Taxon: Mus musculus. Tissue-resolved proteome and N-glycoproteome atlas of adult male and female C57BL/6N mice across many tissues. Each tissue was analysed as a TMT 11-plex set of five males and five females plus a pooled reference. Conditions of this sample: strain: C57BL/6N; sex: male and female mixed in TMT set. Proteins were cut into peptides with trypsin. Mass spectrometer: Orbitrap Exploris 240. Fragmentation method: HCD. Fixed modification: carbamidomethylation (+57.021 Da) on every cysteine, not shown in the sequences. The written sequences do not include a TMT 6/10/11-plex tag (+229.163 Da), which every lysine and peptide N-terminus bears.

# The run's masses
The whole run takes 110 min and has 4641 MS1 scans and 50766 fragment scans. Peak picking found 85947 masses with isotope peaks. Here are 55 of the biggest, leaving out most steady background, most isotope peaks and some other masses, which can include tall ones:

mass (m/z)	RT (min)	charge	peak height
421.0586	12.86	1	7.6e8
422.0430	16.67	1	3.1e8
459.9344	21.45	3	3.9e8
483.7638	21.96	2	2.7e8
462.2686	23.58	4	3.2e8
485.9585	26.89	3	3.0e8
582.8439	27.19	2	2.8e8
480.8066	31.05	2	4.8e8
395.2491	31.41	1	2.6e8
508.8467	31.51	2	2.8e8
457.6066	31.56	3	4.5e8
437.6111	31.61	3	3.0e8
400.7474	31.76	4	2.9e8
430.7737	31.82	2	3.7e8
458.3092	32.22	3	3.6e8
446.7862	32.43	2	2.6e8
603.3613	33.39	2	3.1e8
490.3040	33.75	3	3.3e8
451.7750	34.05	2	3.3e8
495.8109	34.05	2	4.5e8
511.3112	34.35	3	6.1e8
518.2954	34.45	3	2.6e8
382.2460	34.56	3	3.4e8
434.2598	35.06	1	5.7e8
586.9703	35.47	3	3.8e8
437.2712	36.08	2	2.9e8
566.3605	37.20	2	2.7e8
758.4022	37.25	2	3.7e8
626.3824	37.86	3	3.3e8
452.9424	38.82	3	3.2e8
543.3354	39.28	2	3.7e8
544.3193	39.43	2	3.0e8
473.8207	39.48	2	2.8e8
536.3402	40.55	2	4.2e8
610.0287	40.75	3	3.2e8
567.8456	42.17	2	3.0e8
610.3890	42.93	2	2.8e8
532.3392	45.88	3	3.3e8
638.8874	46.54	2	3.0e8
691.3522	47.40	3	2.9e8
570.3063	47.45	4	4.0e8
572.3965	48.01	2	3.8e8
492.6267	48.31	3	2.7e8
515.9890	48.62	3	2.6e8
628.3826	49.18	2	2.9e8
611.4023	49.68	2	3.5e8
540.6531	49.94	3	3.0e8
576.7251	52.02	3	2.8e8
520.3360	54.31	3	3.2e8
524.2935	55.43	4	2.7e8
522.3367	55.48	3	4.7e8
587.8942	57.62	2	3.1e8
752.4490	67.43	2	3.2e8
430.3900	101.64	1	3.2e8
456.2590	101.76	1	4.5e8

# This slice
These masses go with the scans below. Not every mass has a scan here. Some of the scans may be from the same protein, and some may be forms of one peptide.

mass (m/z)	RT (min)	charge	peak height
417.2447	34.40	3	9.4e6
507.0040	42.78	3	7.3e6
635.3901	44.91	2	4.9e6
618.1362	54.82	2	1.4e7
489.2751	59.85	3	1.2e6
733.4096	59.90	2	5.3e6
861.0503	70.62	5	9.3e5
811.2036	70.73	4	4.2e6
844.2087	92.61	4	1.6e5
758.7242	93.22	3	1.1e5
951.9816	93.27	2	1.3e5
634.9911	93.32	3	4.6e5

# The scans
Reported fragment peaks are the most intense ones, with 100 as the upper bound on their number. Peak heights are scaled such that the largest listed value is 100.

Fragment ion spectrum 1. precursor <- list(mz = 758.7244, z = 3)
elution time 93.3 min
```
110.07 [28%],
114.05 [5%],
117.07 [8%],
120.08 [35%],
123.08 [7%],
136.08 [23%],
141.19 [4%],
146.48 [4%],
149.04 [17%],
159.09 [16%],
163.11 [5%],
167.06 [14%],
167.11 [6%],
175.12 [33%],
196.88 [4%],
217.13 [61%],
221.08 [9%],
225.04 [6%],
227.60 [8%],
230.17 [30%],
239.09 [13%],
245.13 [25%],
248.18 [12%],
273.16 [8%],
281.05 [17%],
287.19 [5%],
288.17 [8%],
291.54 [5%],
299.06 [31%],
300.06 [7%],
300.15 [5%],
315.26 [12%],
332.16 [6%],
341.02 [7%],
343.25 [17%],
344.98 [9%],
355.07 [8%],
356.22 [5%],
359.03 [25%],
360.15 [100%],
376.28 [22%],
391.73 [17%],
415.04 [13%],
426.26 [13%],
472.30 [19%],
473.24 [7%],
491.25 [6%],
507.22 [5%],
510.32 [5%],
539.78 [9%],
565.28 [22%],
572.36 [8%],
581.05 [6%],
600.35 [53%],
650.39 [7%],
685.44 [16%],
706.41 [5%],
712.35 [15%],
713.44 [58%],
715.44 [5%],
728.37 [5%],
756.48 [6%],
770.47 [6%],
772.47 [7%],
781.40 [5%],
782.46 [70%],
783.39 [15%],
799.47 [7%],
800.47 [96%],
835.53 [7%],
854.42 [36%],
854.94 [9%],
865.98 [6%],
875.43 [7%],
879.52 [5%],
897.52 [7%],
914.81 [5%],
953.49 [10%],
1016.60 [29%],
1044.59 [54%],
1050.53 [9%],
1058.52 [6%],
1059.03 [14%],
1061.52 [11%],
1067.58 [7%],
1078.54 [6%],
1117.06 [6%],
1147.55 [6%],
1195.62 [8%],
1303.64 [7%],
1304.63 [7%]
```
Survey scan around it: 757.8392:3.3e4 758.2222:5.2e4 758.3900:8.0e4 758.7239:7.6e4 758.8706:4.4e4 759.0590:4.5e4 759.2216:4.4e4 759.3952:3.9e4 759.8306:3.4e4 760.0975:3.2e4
Candidate sequences:
- GYDFAAVLEWFAERVDR via the M+1 peak (very strong, 99%)
From: EH domain-containing protein 1 (Ehd1, Q9WVK4) (or a close relative)
Fragment matches:
- 120.08: immonium F
- 136.08: immonium Y
- 159.09: immonium W
- 175.12: y1
- 230.17: tag ion
- 273.16: y4^2
- 287.19: b1
- 539.78: y8^2
- 565.28: b3
- 712.35: b4
- 728.37: y6-NH3
- 781.40: y13^2
- 783.39: b5
- 854.42: b6
- 854.94: y14^2
- 875.43: y7-NH3
- 953.49: b7
- 1061.52: y8-NH3
- 1078.54: y8
- 1195.62: b9
- 1303.64: y10-NH3
- 1304.63: y10-NH3 M+1

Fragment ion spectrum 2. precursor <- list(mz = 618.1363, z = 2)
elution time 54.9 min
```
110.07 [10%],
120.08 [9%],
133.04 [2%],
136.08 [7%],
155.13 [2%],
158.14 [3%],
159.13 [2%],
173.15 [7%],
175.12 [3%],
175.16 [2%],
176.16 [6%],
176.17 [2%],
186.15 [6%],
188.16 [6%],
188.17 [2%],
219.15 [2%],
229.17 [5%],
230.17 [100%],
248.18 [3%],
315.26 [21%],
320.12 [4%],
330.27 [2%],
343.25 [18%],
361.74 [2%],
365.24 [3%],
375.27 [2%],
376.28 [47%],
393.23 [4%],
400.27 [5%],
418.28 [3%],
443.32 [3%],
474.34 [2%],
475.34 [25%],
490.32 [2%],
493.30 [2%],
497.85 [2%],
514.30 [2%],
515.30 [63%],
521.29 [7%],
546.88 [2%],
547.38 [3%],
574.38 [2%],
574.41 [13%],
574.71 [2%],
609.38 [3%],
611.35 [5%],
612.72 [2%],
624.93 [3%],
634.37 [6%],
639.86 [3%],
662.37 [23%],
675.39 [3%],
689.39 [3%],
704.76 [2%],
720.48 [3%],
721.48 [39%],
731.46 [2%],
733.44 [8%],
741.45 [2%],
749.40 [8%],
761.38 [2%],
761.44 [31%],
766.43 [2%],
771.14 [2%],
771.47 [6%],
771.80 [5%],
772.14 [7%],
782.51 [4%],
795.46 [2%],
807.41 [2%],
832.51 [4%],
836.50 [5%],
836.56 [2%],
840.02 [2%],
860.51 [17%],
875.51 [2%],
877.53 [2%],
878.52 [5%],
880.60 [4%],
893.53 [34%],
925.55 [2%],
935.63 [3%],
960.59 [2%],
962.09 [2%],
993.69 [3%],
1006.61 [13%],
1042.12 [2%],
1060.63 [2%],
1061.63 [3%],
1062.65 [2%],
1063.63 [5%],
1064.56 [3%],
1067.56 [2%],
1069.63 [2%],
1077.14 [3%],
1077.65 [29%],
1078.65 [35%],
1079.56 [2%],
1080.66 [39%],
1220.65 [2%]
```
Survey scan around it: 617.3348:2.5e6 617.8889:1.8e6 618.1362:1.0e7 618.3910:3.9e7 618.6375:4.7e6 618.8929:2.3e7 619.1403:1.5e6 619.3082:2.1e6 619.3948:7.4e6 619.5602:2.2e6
Candidate sequences: unknown
Some peaks fit a peptide that may have been co-isolated: IGDFVVK, charge 2, m/z 618.39; its peaks: y1 376.28, b2 400.27, y2 475.34, b3 515.30, y3 574.41, b4 662.37, y4 721.48, b5 761.44, y5 836.50, b6 860.51, y6 893.53

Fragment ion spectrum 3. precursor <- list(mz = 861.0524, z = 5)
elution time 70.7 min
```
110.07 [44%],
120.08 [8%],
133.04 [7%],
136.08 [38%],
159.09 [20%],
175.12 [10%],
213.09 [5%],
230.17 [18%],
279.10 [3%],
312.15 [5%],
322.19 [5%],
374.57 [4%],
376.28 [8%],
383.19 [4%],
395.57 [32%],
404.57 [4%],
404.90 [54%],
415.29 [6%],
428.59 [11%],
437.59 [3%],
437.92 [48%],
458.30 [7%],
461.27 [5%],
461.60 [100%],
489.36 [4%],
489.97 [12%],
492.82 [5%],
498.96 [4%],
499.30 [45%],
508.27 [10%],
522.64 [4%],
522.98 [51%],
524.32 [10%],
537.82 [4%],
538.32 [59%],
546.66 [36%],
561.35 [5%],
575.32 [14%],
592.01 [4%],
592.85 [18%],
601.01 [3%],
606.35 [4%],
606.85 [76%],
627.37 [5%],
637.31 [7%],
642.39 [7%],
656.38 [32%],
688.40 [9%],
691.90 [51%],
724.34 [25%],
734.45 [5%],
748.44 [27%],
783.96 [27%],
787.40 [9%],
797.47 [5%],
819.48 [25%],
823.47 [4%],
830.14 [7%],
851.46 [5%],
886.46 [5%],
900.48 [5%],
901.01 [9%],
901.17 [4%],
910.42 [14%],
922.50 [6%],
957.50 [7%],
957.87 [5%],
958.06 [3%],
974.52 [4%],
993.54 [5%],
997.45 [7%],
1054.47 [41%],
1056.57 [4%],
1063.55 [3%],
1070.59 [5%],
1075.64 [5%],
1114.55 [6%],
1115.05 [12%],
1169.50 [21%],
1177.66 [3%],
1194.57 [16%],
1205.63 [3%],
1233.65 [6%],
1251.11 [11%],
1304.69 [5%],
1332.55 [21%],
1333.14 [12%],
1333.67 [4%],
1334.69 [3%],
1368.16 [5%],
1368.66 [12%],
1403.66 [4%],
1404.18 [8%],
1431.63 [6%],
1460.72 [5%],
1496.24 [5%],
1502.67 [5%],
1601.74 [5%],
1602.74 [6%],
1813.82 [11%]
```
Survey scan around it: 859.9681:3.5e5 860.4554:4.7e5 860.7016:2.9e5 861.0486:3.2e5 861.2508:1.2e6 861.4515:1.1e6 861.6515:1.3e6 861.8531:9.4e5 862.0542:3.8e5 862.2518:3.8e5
Candidate sequences:
- KGVTACHVALAAYLCGKPDVAVYDGSWSEWFR (very strong, 99%)
From: Thiosulfate sulfurtransferase (Tst, P52196)
Fragment matches:
- 110.07: immonium H
- 120.08: immonium F
- 133.04: immonium C(cam)
- 136.08: immonium Y
- 159.09: immonium W
- 175.12: y1
- 213.09: internal-PD
- 230.17: tag ion
- 279.10: internal-YD
- 312.15: internal-PDV
- 322.19: y2
- 383.19: internal-PDVA
- 404.90: b7^3
- 415.29: internal-GK
- 437.92: b8^3
- 458.30: b5^2
- 461.60: b9^3
- 499.30: b10^3
- 508.27: y3
- 522.98: b11^3
- 538.32: b6^2
- 546.66: b12^3
- 575.32: internal-CGK
- 601.01: b13^3
- 606.85: b7^2
- 627.37: internal-GKPD
- 637.31: y4
- 656.38: b8^2
- 688.40: internal-LCGK
- 691.90: b9^2
- 724.34: y5
- 748.44: b10^2
- 783.96: b11^2
- 819.48: b12^2
- 830.14: b17^3
- 901.01: b13^2
- 910.42: y6
- 997.45: y7
- 1054.47: y8
- 1075.64: b6
- 1114.55: y17^2
- 1115.05: y17^2 M+1
- 1169.50: y9
- 1194.57: y18^2
- 1251.11: y19^2
- 1332.55: y10
- 1368.16: y21^2
- 1368.66: y21^2 M+1
- 1431.63: y11
- 1502.67: y12
- 1601.74: y13
- 1602.74: y13 M+1
- 1813.82: y15

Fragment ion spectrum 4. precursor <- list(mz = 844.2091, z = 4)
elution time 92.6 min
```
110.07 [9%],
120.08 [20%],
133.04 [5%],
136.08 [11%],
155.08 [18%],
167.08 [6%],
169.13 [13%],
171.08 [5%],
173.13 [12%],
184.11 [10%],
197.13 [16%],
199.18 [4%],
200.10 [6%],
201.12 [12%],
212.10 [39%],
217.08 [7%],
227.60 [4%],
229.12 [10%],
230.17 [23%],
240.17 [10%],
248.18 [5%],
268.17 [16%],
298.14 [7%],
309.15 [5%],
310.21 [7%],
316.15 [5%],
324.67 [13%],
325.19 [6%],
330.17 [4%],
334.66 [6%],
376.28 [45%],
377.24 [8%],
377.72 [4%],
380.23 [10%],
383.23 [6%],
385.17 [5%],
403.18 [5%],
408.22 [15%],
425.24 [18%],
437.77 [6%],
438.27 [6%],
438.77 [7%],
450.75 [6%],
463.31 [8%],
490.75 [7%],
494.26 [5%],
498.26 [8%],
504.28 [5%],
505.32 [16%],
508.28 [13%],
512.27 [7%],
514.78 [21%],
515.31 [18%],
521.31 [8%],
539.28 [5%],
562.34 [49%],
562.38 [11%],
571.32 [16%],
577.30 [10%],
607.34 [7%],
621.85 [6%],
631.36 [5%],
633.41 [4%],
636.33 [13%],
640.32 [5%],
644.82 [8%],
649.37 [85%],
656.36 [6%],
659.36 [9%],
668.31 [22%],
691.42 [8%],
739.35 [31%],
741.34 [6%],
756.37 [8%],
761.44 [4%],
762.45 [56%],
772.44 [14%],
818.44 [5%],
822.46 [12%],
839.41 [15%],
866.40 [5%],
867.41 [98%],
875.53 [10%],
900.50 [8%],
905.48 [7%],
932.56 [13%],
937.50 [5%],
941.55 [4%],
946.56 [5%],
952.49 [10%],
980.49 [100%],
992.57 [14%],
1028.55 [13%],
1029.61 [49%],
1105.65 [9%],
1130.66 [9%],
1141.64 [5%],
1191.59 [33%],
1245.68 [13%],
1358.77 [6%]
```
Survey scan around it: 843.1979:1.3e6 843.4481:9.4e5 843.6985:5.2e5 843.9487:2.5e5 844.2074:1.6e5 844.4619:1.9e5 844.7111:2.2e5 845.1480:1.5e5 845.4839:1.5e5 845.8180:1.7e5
Candidate sequences:
- FMCAQLPNPVLDSISIIDTPGILSGEK (very strong, 99%)
From: EH domain-containing protein 1 (Ehd1, Q9WVK4)
Fragment matches:
- 120.08: immonium F
- 133.04: immonium C(cam)
- 155.08: internal-PG
- 169.13: internal-PV-CO
- 173.13: internal-SI-CO
- 184.11: internal-PN-CO
- 197.13: internal-PV
- 200.10: internal-AQ
- 201.12: internal-SI
- 212.10: internal-PN
- 217.08: internal-DT
- 229.12: internal-LD
- 230.17: tag ion
- 268.17: internal-PGI
- 298.14: internal-LDS-H2O
- 309.15: internal-PNP
- 310.21: internal-PVL
- 316.15: internal-LDS
- 325.19: y4^2
- 330.17: internal-IDT
- 376.28: y1
- 377.24: b1
- 403.18: internal-DSIS
- 408.22: internal-PNPV
- 425.24: internal-PVLD
- 505.32: y2
- 508.28: b2
- 512.27: internal-PVLDS
- 515.31: y8^2
- 521.31: internal-PNPVL
- 562.34: y3
- 631.36: y4-H2O
- 636.33: internal-PNPVLD
- 640.32: a3
- 649.37: y4
- 668.31: b3
- 739.35: b4
- 762.45: y5
- 839.41: a5
- 867.41: b5
- 875.53: y6
- 932.56: y7
- 952.49: a6
- 980.49: b6
- 1029.61: y8
- 1130.66: y9
- 1191.59: b8
- 1245.68: y10
- 1358.77: y11
Looks chimeric with: AQETLQQLTSVLGLMESVK, charge 3, m/z 845.15; its peaks: y3 562.38, b4 659.36, y4 691.42, b5 772.44, y5 822.46, b6 900.50, y7 992.57, b7 1028.55, y8 1105.65, b8 1141.64

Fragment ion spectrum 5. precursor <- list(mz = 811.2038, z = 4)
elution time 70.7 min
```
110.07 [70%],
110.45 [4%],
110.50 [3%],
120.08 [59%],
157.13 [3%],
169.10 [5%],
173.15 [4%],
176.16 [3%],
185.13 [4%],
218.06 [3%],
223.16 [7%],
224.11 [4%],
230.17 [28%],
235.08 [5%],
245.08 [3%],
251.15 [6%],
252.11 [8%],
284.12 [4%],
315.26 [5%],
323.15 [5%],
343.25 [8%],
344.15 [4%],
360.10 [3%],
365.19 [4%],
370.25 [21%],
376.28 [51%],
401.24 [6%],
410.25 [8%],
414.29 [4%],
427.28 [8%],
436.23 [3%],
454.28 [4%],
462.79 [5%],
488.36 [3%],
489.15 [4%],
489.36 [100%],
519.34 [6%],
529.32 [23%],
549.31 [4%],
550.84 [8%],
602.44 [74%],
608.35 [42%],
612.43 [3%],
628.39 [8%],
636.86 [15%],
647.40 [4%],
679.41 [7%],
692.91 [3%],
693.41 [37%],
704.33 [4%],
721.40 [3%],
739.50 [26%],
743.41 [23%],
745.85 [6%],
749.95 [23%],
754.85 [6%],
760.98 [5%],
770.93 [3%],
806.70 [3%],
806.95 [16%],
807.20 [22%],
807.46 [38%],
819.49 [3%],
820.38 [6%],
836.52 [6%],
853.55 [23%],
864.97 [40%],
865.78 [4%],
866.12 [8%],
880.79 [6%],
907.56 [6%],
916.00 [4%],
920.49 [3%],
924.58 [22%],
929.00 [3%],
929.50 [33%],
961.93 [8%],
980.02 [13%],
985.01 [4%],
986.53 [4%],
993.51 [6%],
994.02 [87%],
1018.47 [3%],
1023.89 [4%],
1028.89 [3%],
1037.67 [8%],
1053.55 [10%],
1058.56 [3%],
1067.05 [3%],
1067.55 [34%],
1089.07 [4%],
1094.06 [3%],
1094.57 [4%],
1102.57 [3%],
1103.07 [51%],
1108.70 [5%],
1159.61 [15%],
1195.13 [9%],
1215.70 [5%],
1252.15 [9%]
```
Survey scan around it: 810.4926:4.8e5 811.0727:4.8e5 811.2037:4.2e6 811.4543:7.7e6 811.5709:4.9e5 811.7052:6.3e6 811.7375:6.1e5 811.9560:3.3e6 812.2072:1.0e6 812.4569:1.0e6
Candidate sequences:
- LADVDKDGLLDDEEFALANHLIK (very strong, 99%)
From: EH domain-containing protein 1 (Ehd1, Q9WVK4)
Fragment matches:
- 110.07: immonium H
- 120.08: immonium F
- 157.13: internal-AL-CO
- 185.13: internal-AL
- 223.16: internal-HL-CO
- 224.11: internal-NH-CO
- 230.17: tag ion
- 245.08: internal-DE
- 251.15: internal-HL
- 252.11: internal-NH
- 315.26: a1
- 323.15: internal-ANH
- 343.25: b1
- 344.15: internal-LDD
- 360.10: internal-DDE
- 365.19: internal-NHL
- 370.25: y4^2
- 376.28: y1
- 414.29: b2
- 427.28: y5^2
- 436.23: internal-LANH
- 454.28: y6-NH3^2
- 462.79: y6^2
- 489.15: internal-DDEE
- 489.36: y2
- 519.34: y7^2
- 529.32: b3
- 550.84: b6^2
- 602.44: y3
- 608.35: b7^2
- 628.39: b4
- 636.86: b8^2
- 692.91: y10^2
- 693.41: b9^2
- 739.50: y4
- 743.41: b5
- 749.95: b10^2
- 806.70: precursor-H2O^4
- 806.95: precursor-NH3^4
- 807.20: precursor-NH3^4 M+1
- 807.46: b11^2
- 836.52: y5-NH3
- 853.55: y5
- 864.97: b12^2
- 880.79: b20^3
- 907.56: y6-NH3
- 920.49: b13-H2O^2
- 924.58: y6
- 929.00: y14^2
- 929.50: b13^2
- 985.01: b14-H2O^2
- 994.02: b14^2
- 1037.67: y7
- 1067.55: b15^2
- 1094.06: b16-H2O^2
- 1094.57: b16-NH3^2
- 1103.07: b16^2
- 1108.70: y8
- 1159.61: b17^2
- 1195.13: b18^2
- 1215.70: b7
- 1252.15: b19^2

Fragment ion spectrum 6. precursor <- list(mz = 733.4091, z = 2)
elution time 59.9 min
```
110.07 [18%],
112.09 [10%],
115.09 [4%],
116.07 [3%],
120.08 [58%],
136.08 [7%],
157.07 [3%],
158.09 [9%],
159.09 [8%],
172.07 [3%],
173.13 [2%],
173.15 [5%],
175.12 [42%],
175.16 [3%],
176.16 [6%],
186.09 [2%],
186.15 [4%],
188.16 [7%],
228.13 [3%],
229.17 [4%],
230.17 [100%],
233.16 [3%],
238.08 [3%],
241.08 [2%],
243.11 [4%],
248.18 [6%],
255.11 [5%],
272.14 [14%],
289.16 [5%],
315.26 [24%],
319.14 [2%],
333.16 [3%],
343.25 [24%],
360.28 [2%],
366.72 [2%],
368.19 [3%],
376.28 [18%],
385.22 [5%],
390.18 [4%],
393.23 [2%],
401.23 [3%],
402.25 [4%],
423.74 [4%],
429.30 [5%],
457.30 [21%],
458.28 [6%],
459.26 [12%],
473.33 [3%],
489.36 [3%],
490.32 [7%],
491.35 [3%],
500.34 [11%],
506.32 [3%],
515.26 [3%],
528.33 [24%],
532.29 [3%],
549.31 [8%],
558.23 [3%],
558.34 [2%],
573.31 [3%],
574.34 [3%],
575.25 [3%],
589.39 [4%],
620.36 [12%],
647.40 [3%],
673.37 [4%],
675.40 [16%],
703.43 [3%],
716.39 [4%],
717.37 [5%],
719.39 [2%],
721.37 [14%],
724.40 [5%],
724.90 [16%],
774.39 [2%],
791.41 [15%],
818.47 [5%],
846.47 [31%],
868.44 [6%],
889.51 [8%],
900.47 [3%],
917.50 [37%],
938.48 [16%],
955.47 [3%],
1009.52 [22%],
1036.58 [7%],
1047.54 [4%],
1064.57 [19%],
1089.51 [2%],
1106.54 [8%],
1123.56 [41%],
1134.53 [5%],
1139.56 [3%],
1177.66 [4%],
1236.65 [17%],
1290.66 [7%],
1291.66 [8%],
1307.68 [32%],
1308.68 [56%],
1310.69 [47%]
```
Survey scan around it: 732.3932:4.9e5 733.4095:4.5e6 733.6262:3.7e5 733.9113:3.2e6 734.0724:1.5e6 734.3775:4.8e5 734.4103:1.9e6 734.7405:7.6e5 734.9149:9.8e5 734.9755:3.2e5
Candidate sequences:
- LNAFGNAFLNR (very strong, 99%)
From: EH domain-containing protein 1 (Ehd1, Q9WVK4) (or a close relative)
Fragment matches:
- 112.09: immonium R-NH3
- 120.08: immonium F
- 158.09: y1-NH3
- 172.07: internal-GN
- 175.12: y1
- 186.09: internal-NA
- 228.13: internal-LN
- 230.17: tag ion
- 243.11: internal-GNA
- 272.14: y2-NH3
- 289.16: y2
- 315.26: a1
- 319.14: internal-FGN
- 333.16: internal-NAF
- 343.25: b1
- 385.22: y3-NH3
- 390.18: internal-NAFG
- 402.25: y3
- 429.30: a2
- 457.30: b2
- 500.34: a3
- 528.33: b3
- 532.29: y4-NH3
- 549.31: y4
- 647.40: a4
- 675.40: b4
- 717.37: y6-NH3
- 724.40: precursor-H2O^2
- 724.90: precursor-NH3^2
- 774.39: y7-NH3
- 791.41: y7
- 818.47: a6
- 846.47: b6
- 889.51: a7
- 900.47: b7-NH3
- 917.50: b7
- 938.48: y8
- 1009.52: y9
- 1036.58: a8
- 1047.54: b8-NH3
- 1064.57: b8
- 1106.54: y10-NH3
- 1123.56: y10
- 1177.66: b9

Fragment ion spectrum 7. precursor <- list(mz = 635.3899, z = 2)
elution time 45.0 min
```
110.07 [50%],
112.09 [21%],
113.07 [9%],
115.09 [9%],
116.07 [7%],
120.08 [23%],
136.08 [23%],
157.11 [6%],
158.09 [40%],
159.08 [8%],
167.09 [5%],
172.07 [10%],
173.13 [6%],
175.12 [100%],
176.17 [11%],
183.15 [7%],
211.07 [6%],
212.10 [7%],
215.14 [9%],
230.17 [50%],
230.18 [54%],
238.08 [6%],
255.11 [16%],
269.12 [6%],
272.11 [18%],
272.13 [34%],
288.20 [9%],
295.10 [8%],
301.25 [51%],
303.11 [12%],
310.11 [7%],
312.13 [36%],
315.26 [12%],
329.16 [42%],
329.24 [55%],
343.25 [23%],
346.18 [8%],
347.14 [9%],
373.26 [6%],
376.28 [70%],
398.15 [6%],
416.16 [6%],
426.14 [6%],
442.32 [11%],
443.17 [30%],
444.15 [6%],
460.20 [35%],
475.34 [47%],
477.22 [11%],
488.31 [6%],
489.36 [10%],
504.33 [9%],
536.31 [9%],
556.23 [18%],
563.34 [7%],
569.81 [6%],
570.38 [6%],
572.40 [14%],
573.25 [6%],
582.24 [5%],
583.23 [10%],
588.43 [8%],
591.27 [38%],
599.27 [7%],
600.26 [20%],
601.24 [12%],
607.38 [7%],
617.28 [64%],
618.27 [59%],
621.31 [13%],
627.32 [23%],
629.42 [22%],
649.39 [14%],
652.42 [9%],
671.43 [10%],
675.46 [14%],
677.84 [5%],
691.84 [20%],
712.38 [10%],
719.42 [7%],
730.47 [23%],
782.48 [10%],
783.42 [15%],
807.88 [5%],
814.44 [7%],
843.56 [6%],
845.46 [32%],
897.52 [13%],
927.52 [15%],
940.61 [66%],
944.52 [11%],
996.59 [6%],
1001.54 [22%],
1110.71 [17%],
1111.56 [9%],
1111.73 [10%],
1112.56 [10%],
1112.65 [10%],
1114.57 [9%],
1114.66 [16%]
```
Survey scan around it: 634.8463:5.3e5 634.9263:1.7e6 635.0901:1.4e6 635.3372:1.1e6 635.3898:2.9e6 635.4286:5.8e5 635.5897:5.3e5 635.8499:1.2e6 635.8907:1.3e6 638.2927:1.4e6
Candidate sequences:
- IINTPEVVR (strong, 90%)
From: EH domain-containing protein 1 (Ehd1, Q9WVK4)
Fragment matches:
- 112.09: immonium R-NH3
- 157.11: y1-H2O
- 158.09: y1-NH3
- 175.12: y1
- 230.17: tag ion
- 315.26: a1
- 343.25: b1
- 373.26: y3
- 570.38: b3
- 671.43: b4
- 814.44: y7
- 897.52: b6
- 927.52: y8
- 996.59: b7

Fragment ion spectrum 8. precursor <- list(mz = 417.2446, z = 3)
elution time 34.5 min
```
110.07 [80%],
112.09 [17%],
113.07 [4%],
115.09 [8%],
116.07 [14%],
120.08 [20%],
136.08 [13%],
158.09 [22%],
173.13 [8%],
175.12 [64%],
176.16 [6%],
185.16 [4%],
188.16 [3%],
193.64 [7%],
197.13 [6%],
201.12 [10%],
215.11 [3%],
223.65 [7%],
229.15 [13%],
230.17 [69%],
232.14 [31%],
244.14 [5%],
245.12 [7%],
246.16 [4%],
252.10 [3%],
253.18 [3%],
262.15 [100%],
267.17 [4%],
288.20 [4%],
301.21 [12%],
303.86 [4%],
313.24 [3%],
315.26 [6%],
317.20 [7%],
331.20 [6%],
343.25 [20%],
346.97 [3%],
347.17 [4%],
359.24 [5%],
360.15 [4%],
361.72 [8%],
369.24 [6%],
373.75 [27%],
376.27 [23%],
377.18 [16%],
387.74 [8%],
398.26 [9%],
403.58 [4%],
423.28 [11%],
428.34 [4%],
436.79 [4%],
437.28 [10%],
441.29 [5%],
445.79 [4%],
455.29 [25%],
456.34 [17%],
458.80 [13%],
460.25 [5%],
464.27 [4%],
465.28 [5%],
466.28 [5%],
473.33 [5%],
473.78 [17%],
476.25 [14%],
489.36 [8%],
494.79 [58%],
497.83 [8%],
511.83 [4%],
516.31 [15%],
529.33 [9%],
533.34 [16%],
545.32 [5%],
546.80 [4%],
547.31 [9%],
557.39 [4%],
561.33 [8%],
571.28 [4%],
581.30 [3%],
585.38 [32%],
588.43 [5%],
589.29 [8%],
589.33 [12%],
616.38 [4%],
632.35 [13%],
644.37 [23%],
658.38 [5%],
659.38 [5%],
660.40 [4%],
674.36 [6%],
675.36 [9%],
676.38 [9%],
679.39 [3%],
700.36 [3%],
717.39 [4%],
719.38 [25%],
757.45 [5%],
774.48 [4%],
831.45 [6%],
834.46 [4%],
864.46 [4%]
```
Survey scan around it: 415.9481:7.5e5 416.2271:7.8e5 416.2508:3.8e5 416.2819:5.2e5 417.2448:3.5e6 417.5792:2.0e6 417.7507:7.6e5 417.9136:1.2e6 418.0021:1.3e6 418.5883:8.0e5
Candidate sequences:
- RFQLVDSR (very strong, 99%)
From: Thiosulfate sulfurtransferase (Tst, P52196)
Fragment matches:
- 112.09: immonium R-NH3
- 120.08: immonium F
- 158.09: y1-NH3
- 175.12: y1
- 193.64: b1^2
- 230.17: tag ion
- 244.14: y2-H2O
- 245.12: y2-NH3
- 262.15: y2
- 267.17: b2^2
- 331.20: b3^2
- 360.15: y3-NH3
- 377.18: y3
- 387.74: b4^2
- 437.28: b5^2
- 476.25: y4
- 494.79: b6^2
- 516.31: b2-NH3
- 533.34: b2
- 589.33: y5
- 644.37: b3-NH3
- 700.36: y6-NH3
- 717.39: y6
- 757.45: b4-NH3
- 774.48: b4
- 864.46: y7

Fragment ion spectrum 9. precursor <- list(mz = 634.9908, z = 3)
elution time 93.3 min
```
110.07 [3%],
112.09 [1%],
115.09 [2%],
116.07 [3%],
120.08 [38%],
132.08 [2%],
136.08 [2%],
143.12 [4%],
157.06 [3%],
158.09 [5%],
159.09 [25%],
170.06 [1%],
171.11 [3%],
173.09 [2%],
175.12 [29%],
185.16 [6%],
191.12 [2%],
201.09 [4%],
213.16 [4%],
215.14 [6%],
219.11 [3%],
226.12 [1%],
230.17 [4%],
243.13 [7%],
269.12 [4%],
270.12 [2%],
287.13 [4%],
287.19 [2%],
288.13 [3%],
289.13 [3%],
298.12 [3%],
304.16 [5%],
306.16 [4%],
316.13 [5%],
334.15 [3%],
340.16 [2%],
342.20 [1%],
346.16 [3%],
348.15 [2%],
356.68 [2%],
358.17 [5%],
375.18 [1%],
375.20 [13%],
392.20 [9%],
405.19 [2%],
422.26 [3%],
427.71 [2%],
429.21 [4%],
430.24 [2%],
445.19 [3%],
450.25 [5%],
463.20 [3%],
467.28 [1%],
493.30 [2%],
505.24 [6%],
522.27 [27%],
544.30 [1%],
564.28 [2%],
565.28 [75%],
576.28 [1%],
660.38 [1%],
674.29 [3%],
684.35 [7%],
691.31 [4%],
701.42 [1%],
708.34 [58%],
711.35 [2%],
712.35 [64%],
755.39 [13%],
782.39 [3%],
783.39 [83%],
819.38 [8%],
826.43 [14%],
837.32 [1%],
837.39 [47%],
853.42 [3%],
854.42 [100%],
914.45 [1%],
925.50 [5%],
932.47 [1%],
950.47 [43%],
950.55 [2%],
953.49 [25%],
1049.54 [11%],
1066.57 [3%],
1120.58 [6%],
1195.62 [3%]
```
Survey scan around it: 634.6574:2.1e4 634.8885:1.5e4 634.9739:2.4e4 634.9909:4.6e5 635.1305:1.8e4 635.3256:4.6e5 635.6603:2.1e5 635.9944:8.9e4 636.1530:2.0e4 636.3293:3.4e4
Candidate sequences:
- GYDFAAVLEWFAER (very strong, 99%)
From: EH domain-containing protein 1 (Ehd1, Q9WVK4) (or a close relative)
Fragment matches:
- 112.09: immonium R-NH3
- 120.08: immonium F
- 136.08: immonium Y
- 143.12: internal-AV-CO
- 158.09: y1-NH3
- 159.09: immonium W
- 171.11: internal-AV
- 173.09: internal-AE-CO
- 175.12: y1
- 185.16: internal-VL-CO
- 191.12: internal-FA-CO
- 201.09: internal-AE
- 213.16: internal-VL
- 215.14: internal-LE-CO
- 219.11: internal-FA
- 230.17: tag ion
- 243.13: internal-LE
- 287.13: y2-NH3
- 287.19: b1
- 288.13: internal-EW-CO
- 298.12: internal-EW-H2O
- 304.16: y2
- 306.16: internal-WF-CO
- 316.13: internal-EW
- 334.15: internal-WF
- 342.20: internal-VLE
- 346.16: y5-NH3^2
- 348.15: internal-FAE
- 358.17: y3-NH3
- 375.20: y3
- 405.19: internal-WFA
- 422.26: a2
- 429.21: internal-LEW
- 445.19: internal-EWF-H2O
- 450.25: b2
- 463.20: internal-EWF
- 505.24: y4-NH3
- 522.27: y4
- 565.28: b3
- 576.28: internal-LEWF
- 684.35: a4
- 691.31: y5-NH3
- 708.34: y5
- 712.35: b4
- 755.39: a5
- 783.39: b5
- 819.38: y6-H2O
- 826.43: a6
- 837.39: y6
- 854.42: b6
- 925.50: a7
- 932.47: y7-H2O
- 950.47: y7
- 953.49: b7
- 1049.54: y8
- 1066.57: b8
- 1120.58: y9
- 1195.62: b9

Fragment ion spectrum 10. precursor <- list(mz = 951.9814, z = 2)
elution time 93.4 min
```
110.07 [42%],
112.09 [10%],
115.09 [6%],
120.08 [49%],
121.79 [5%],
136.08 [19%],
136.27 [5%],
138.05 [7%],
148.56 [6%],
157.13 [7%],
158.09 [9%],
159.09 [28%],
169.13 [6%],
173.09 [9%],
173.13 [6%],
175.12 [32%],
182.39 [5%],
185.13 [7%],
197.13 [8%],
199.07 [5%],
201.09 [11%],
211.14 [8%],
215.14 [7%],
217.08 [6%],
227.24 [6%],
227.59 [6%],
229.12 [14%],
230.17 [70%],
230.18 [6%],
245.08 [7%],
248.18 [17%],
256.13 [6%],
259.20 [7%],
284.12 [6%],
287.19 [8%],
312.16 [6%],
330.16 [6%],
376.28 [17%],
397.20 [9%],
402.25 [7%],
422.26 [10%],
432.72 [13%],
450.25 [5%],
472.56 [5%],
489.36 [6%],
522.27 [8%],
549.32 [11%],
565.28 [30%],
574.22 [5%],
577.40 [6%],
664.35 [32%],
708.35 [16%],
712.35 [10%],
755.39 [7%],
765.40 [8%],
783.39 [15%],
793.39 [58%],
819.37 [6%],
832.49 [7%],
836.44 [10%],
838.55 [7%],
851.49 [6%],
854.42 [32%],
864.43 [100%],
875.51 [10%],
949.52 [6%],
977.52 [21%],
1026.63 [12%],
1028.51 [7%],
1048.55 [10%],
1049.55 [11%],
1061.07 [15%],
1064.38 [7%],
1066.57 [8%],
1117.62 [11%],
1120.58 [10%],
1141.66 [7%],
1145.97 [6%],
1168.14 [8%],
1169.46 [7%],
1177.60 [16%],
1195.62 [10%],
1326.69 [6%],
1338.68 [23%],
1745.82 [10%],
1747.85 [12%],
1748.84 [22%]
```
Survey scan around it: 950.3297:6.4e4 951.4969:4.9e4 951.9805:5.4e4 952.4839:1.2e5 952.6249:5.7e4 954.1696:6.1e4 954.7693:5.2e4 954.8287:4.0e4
The same neutral mass as scan 9, at another charge and at about the same time. Recurring here: scan 9's b6, b8, b9, y1, y4, y5, y8 and y9.
Candidate sequences:
- GYDFAAVLEWFAER (very strong, 99%)
From: EH domain-containing protein 1 (Ehd1, Q9WVK4) (or a close relative)
Fragment matches:
- 112.09: immonium R-NH3
- 120.08: immonium F
- 136.08: immonium Y
- 158.09: y1-NH3
- 159.09: immonium W
- 175.12: y1
- 230.17: tag ion
- 259.20: a1
- 287.19: b1
- 422.26: a2
- 450.25: b2
- 522.27: y4
- 565.28: b3
- 708.35: y5
- 712.35: b4
- 755.39: a5
- 783.39: b5
- 819.37: y6-H2O
- 854.42: b6
- 1049.55: y8
- 1066.57: b8
- 1120.58: y9
- 1195.62: b9
- 1338.68: y11

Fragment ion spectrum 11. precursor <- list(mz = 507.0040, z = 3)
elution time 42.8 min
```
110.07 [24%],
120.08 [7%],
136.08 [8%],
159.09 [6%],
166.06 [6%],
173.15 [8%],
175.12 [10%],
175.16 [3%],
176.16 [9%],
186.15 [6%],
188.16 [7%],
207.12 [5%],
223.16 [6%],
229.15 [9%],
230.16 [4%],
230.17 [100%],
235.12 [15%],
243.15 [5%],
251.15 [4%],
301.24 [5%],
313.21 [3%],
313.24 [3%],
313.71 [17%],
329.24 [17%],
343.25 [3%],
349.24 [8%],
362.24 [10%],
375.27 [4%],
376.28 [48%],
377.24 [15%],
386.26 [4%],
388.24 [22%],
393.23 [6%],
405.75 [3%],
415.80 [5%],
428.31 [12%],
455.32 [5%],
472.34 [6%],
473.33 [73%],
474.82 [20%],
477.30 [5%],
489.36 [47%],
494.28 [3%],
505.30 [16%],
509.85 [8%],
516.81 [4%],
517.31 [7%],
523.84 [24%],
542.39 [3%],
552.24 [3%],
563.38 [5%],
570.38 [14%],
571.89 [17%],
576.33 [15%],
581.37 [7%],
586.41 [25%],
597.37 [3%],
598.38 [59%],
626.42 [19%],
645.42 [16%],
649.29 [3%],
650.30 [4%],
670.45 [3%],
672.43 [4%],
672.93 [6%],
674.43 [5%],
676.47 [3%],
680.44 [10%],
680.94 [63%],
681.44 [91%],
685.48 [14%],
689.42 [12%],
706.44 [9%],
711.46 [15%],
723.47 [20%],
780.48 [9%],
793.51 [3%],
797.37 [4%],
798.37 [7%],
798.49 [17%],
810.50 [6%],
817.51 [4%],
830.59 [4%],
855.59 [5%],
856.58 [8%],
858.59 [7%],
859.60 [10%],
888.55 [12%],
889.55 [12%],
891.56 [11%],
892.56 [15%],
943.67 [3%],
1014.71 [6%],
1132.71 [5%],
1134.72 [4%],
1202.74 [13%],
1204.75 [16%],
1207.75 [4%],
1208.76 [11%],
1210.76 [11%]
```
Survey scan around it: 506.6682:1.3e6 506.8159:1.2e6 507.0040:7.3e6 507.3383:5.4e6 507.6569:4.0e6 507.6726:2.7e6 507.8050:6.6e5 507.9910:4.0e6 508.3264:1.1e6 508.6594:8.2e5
Candidate sequences:
- FQALKPK (very strong, 99%)
From: EH domain-containing protein 1 (Ehd1, Q9WVK4)
Fragment matches:
- 120.08: immonium F
- 230.17: tag ion
- 349.24: a1
- 376.28: y1
- 377.24: b1
- 415.80: y3^2
- 455.32: y2-H2O
- 472.34: y4^2
- 473.33: y2
- 477.30: a2
- 505.30: b2
- 523.84: b5^2
- 542.39: internal-ALK
- 563.38: y6-NH3^2
- 571.89: y6^2
- 576.33: b3
- 670.45: internal-QALK
- 689.42: b4
- 830.59: y3
- 943.67: y4
- 1014.71: y5
Looks chimeric with: GTPLISPHIK, charge 3, m/z 507.66; its peaks: b2 388.24, y2 489.36, b4 598.38, y3 626.42, b5 711.46, y4 723.47, b6 798.49, y5 810.50

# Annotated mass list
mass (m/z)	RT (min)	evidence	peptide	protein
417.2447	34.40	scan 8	RFQLVDSR	Tst
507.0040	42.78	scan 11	FQALKPK	Ehd1
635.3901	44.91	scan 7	IINTPEVVR	Ehd1
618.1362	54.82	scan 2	unassigned	-
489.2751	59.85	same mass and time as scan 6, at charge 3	LNAFGNAFLNR	Ehd1 (or a close relative)
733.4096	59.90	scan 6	LNAFGNAFLNR	Ehd1 (or a close relative)
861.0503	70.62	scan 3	KGVTACHVALAAYLCGKPDVAVYDGSWSEWFR	Tst
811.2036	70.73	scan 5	LADVDKDGLLDDEEFALANHLIK	Ehd1
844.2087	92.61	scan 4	FMCAQLPNPVLDSISIIDTPGILSGEK	Ehd1
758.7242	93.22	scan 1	GYDFAAVLEWFAERVDR via the M+1 peak	Ehd1 (or a close relative)
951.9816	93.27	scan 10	GYDFAAVLEWFAER	Ehd1 (or a close relative)
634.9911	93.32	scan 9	GYDFAAVLEWFAER	Ehd1 (or a close relative)

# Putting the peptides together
- Scans 1, 4, 5, 6, 7, 9, 10 and 11: 7 peptides of EH domain-containing protein 1 (Ehd1, Q9WVK4). These scans cover residues 125-162, 168-184, 243-251, 371-377 and 487-509 of its 534 residues. 3 of the peptides could also come from a close relative.
- Scans 3 and 8: 2 peptides of Thiosulfate sulfurtransferase (Tst, P52196). These scans cover residues 176-183 and 250-281 of its 297 residues.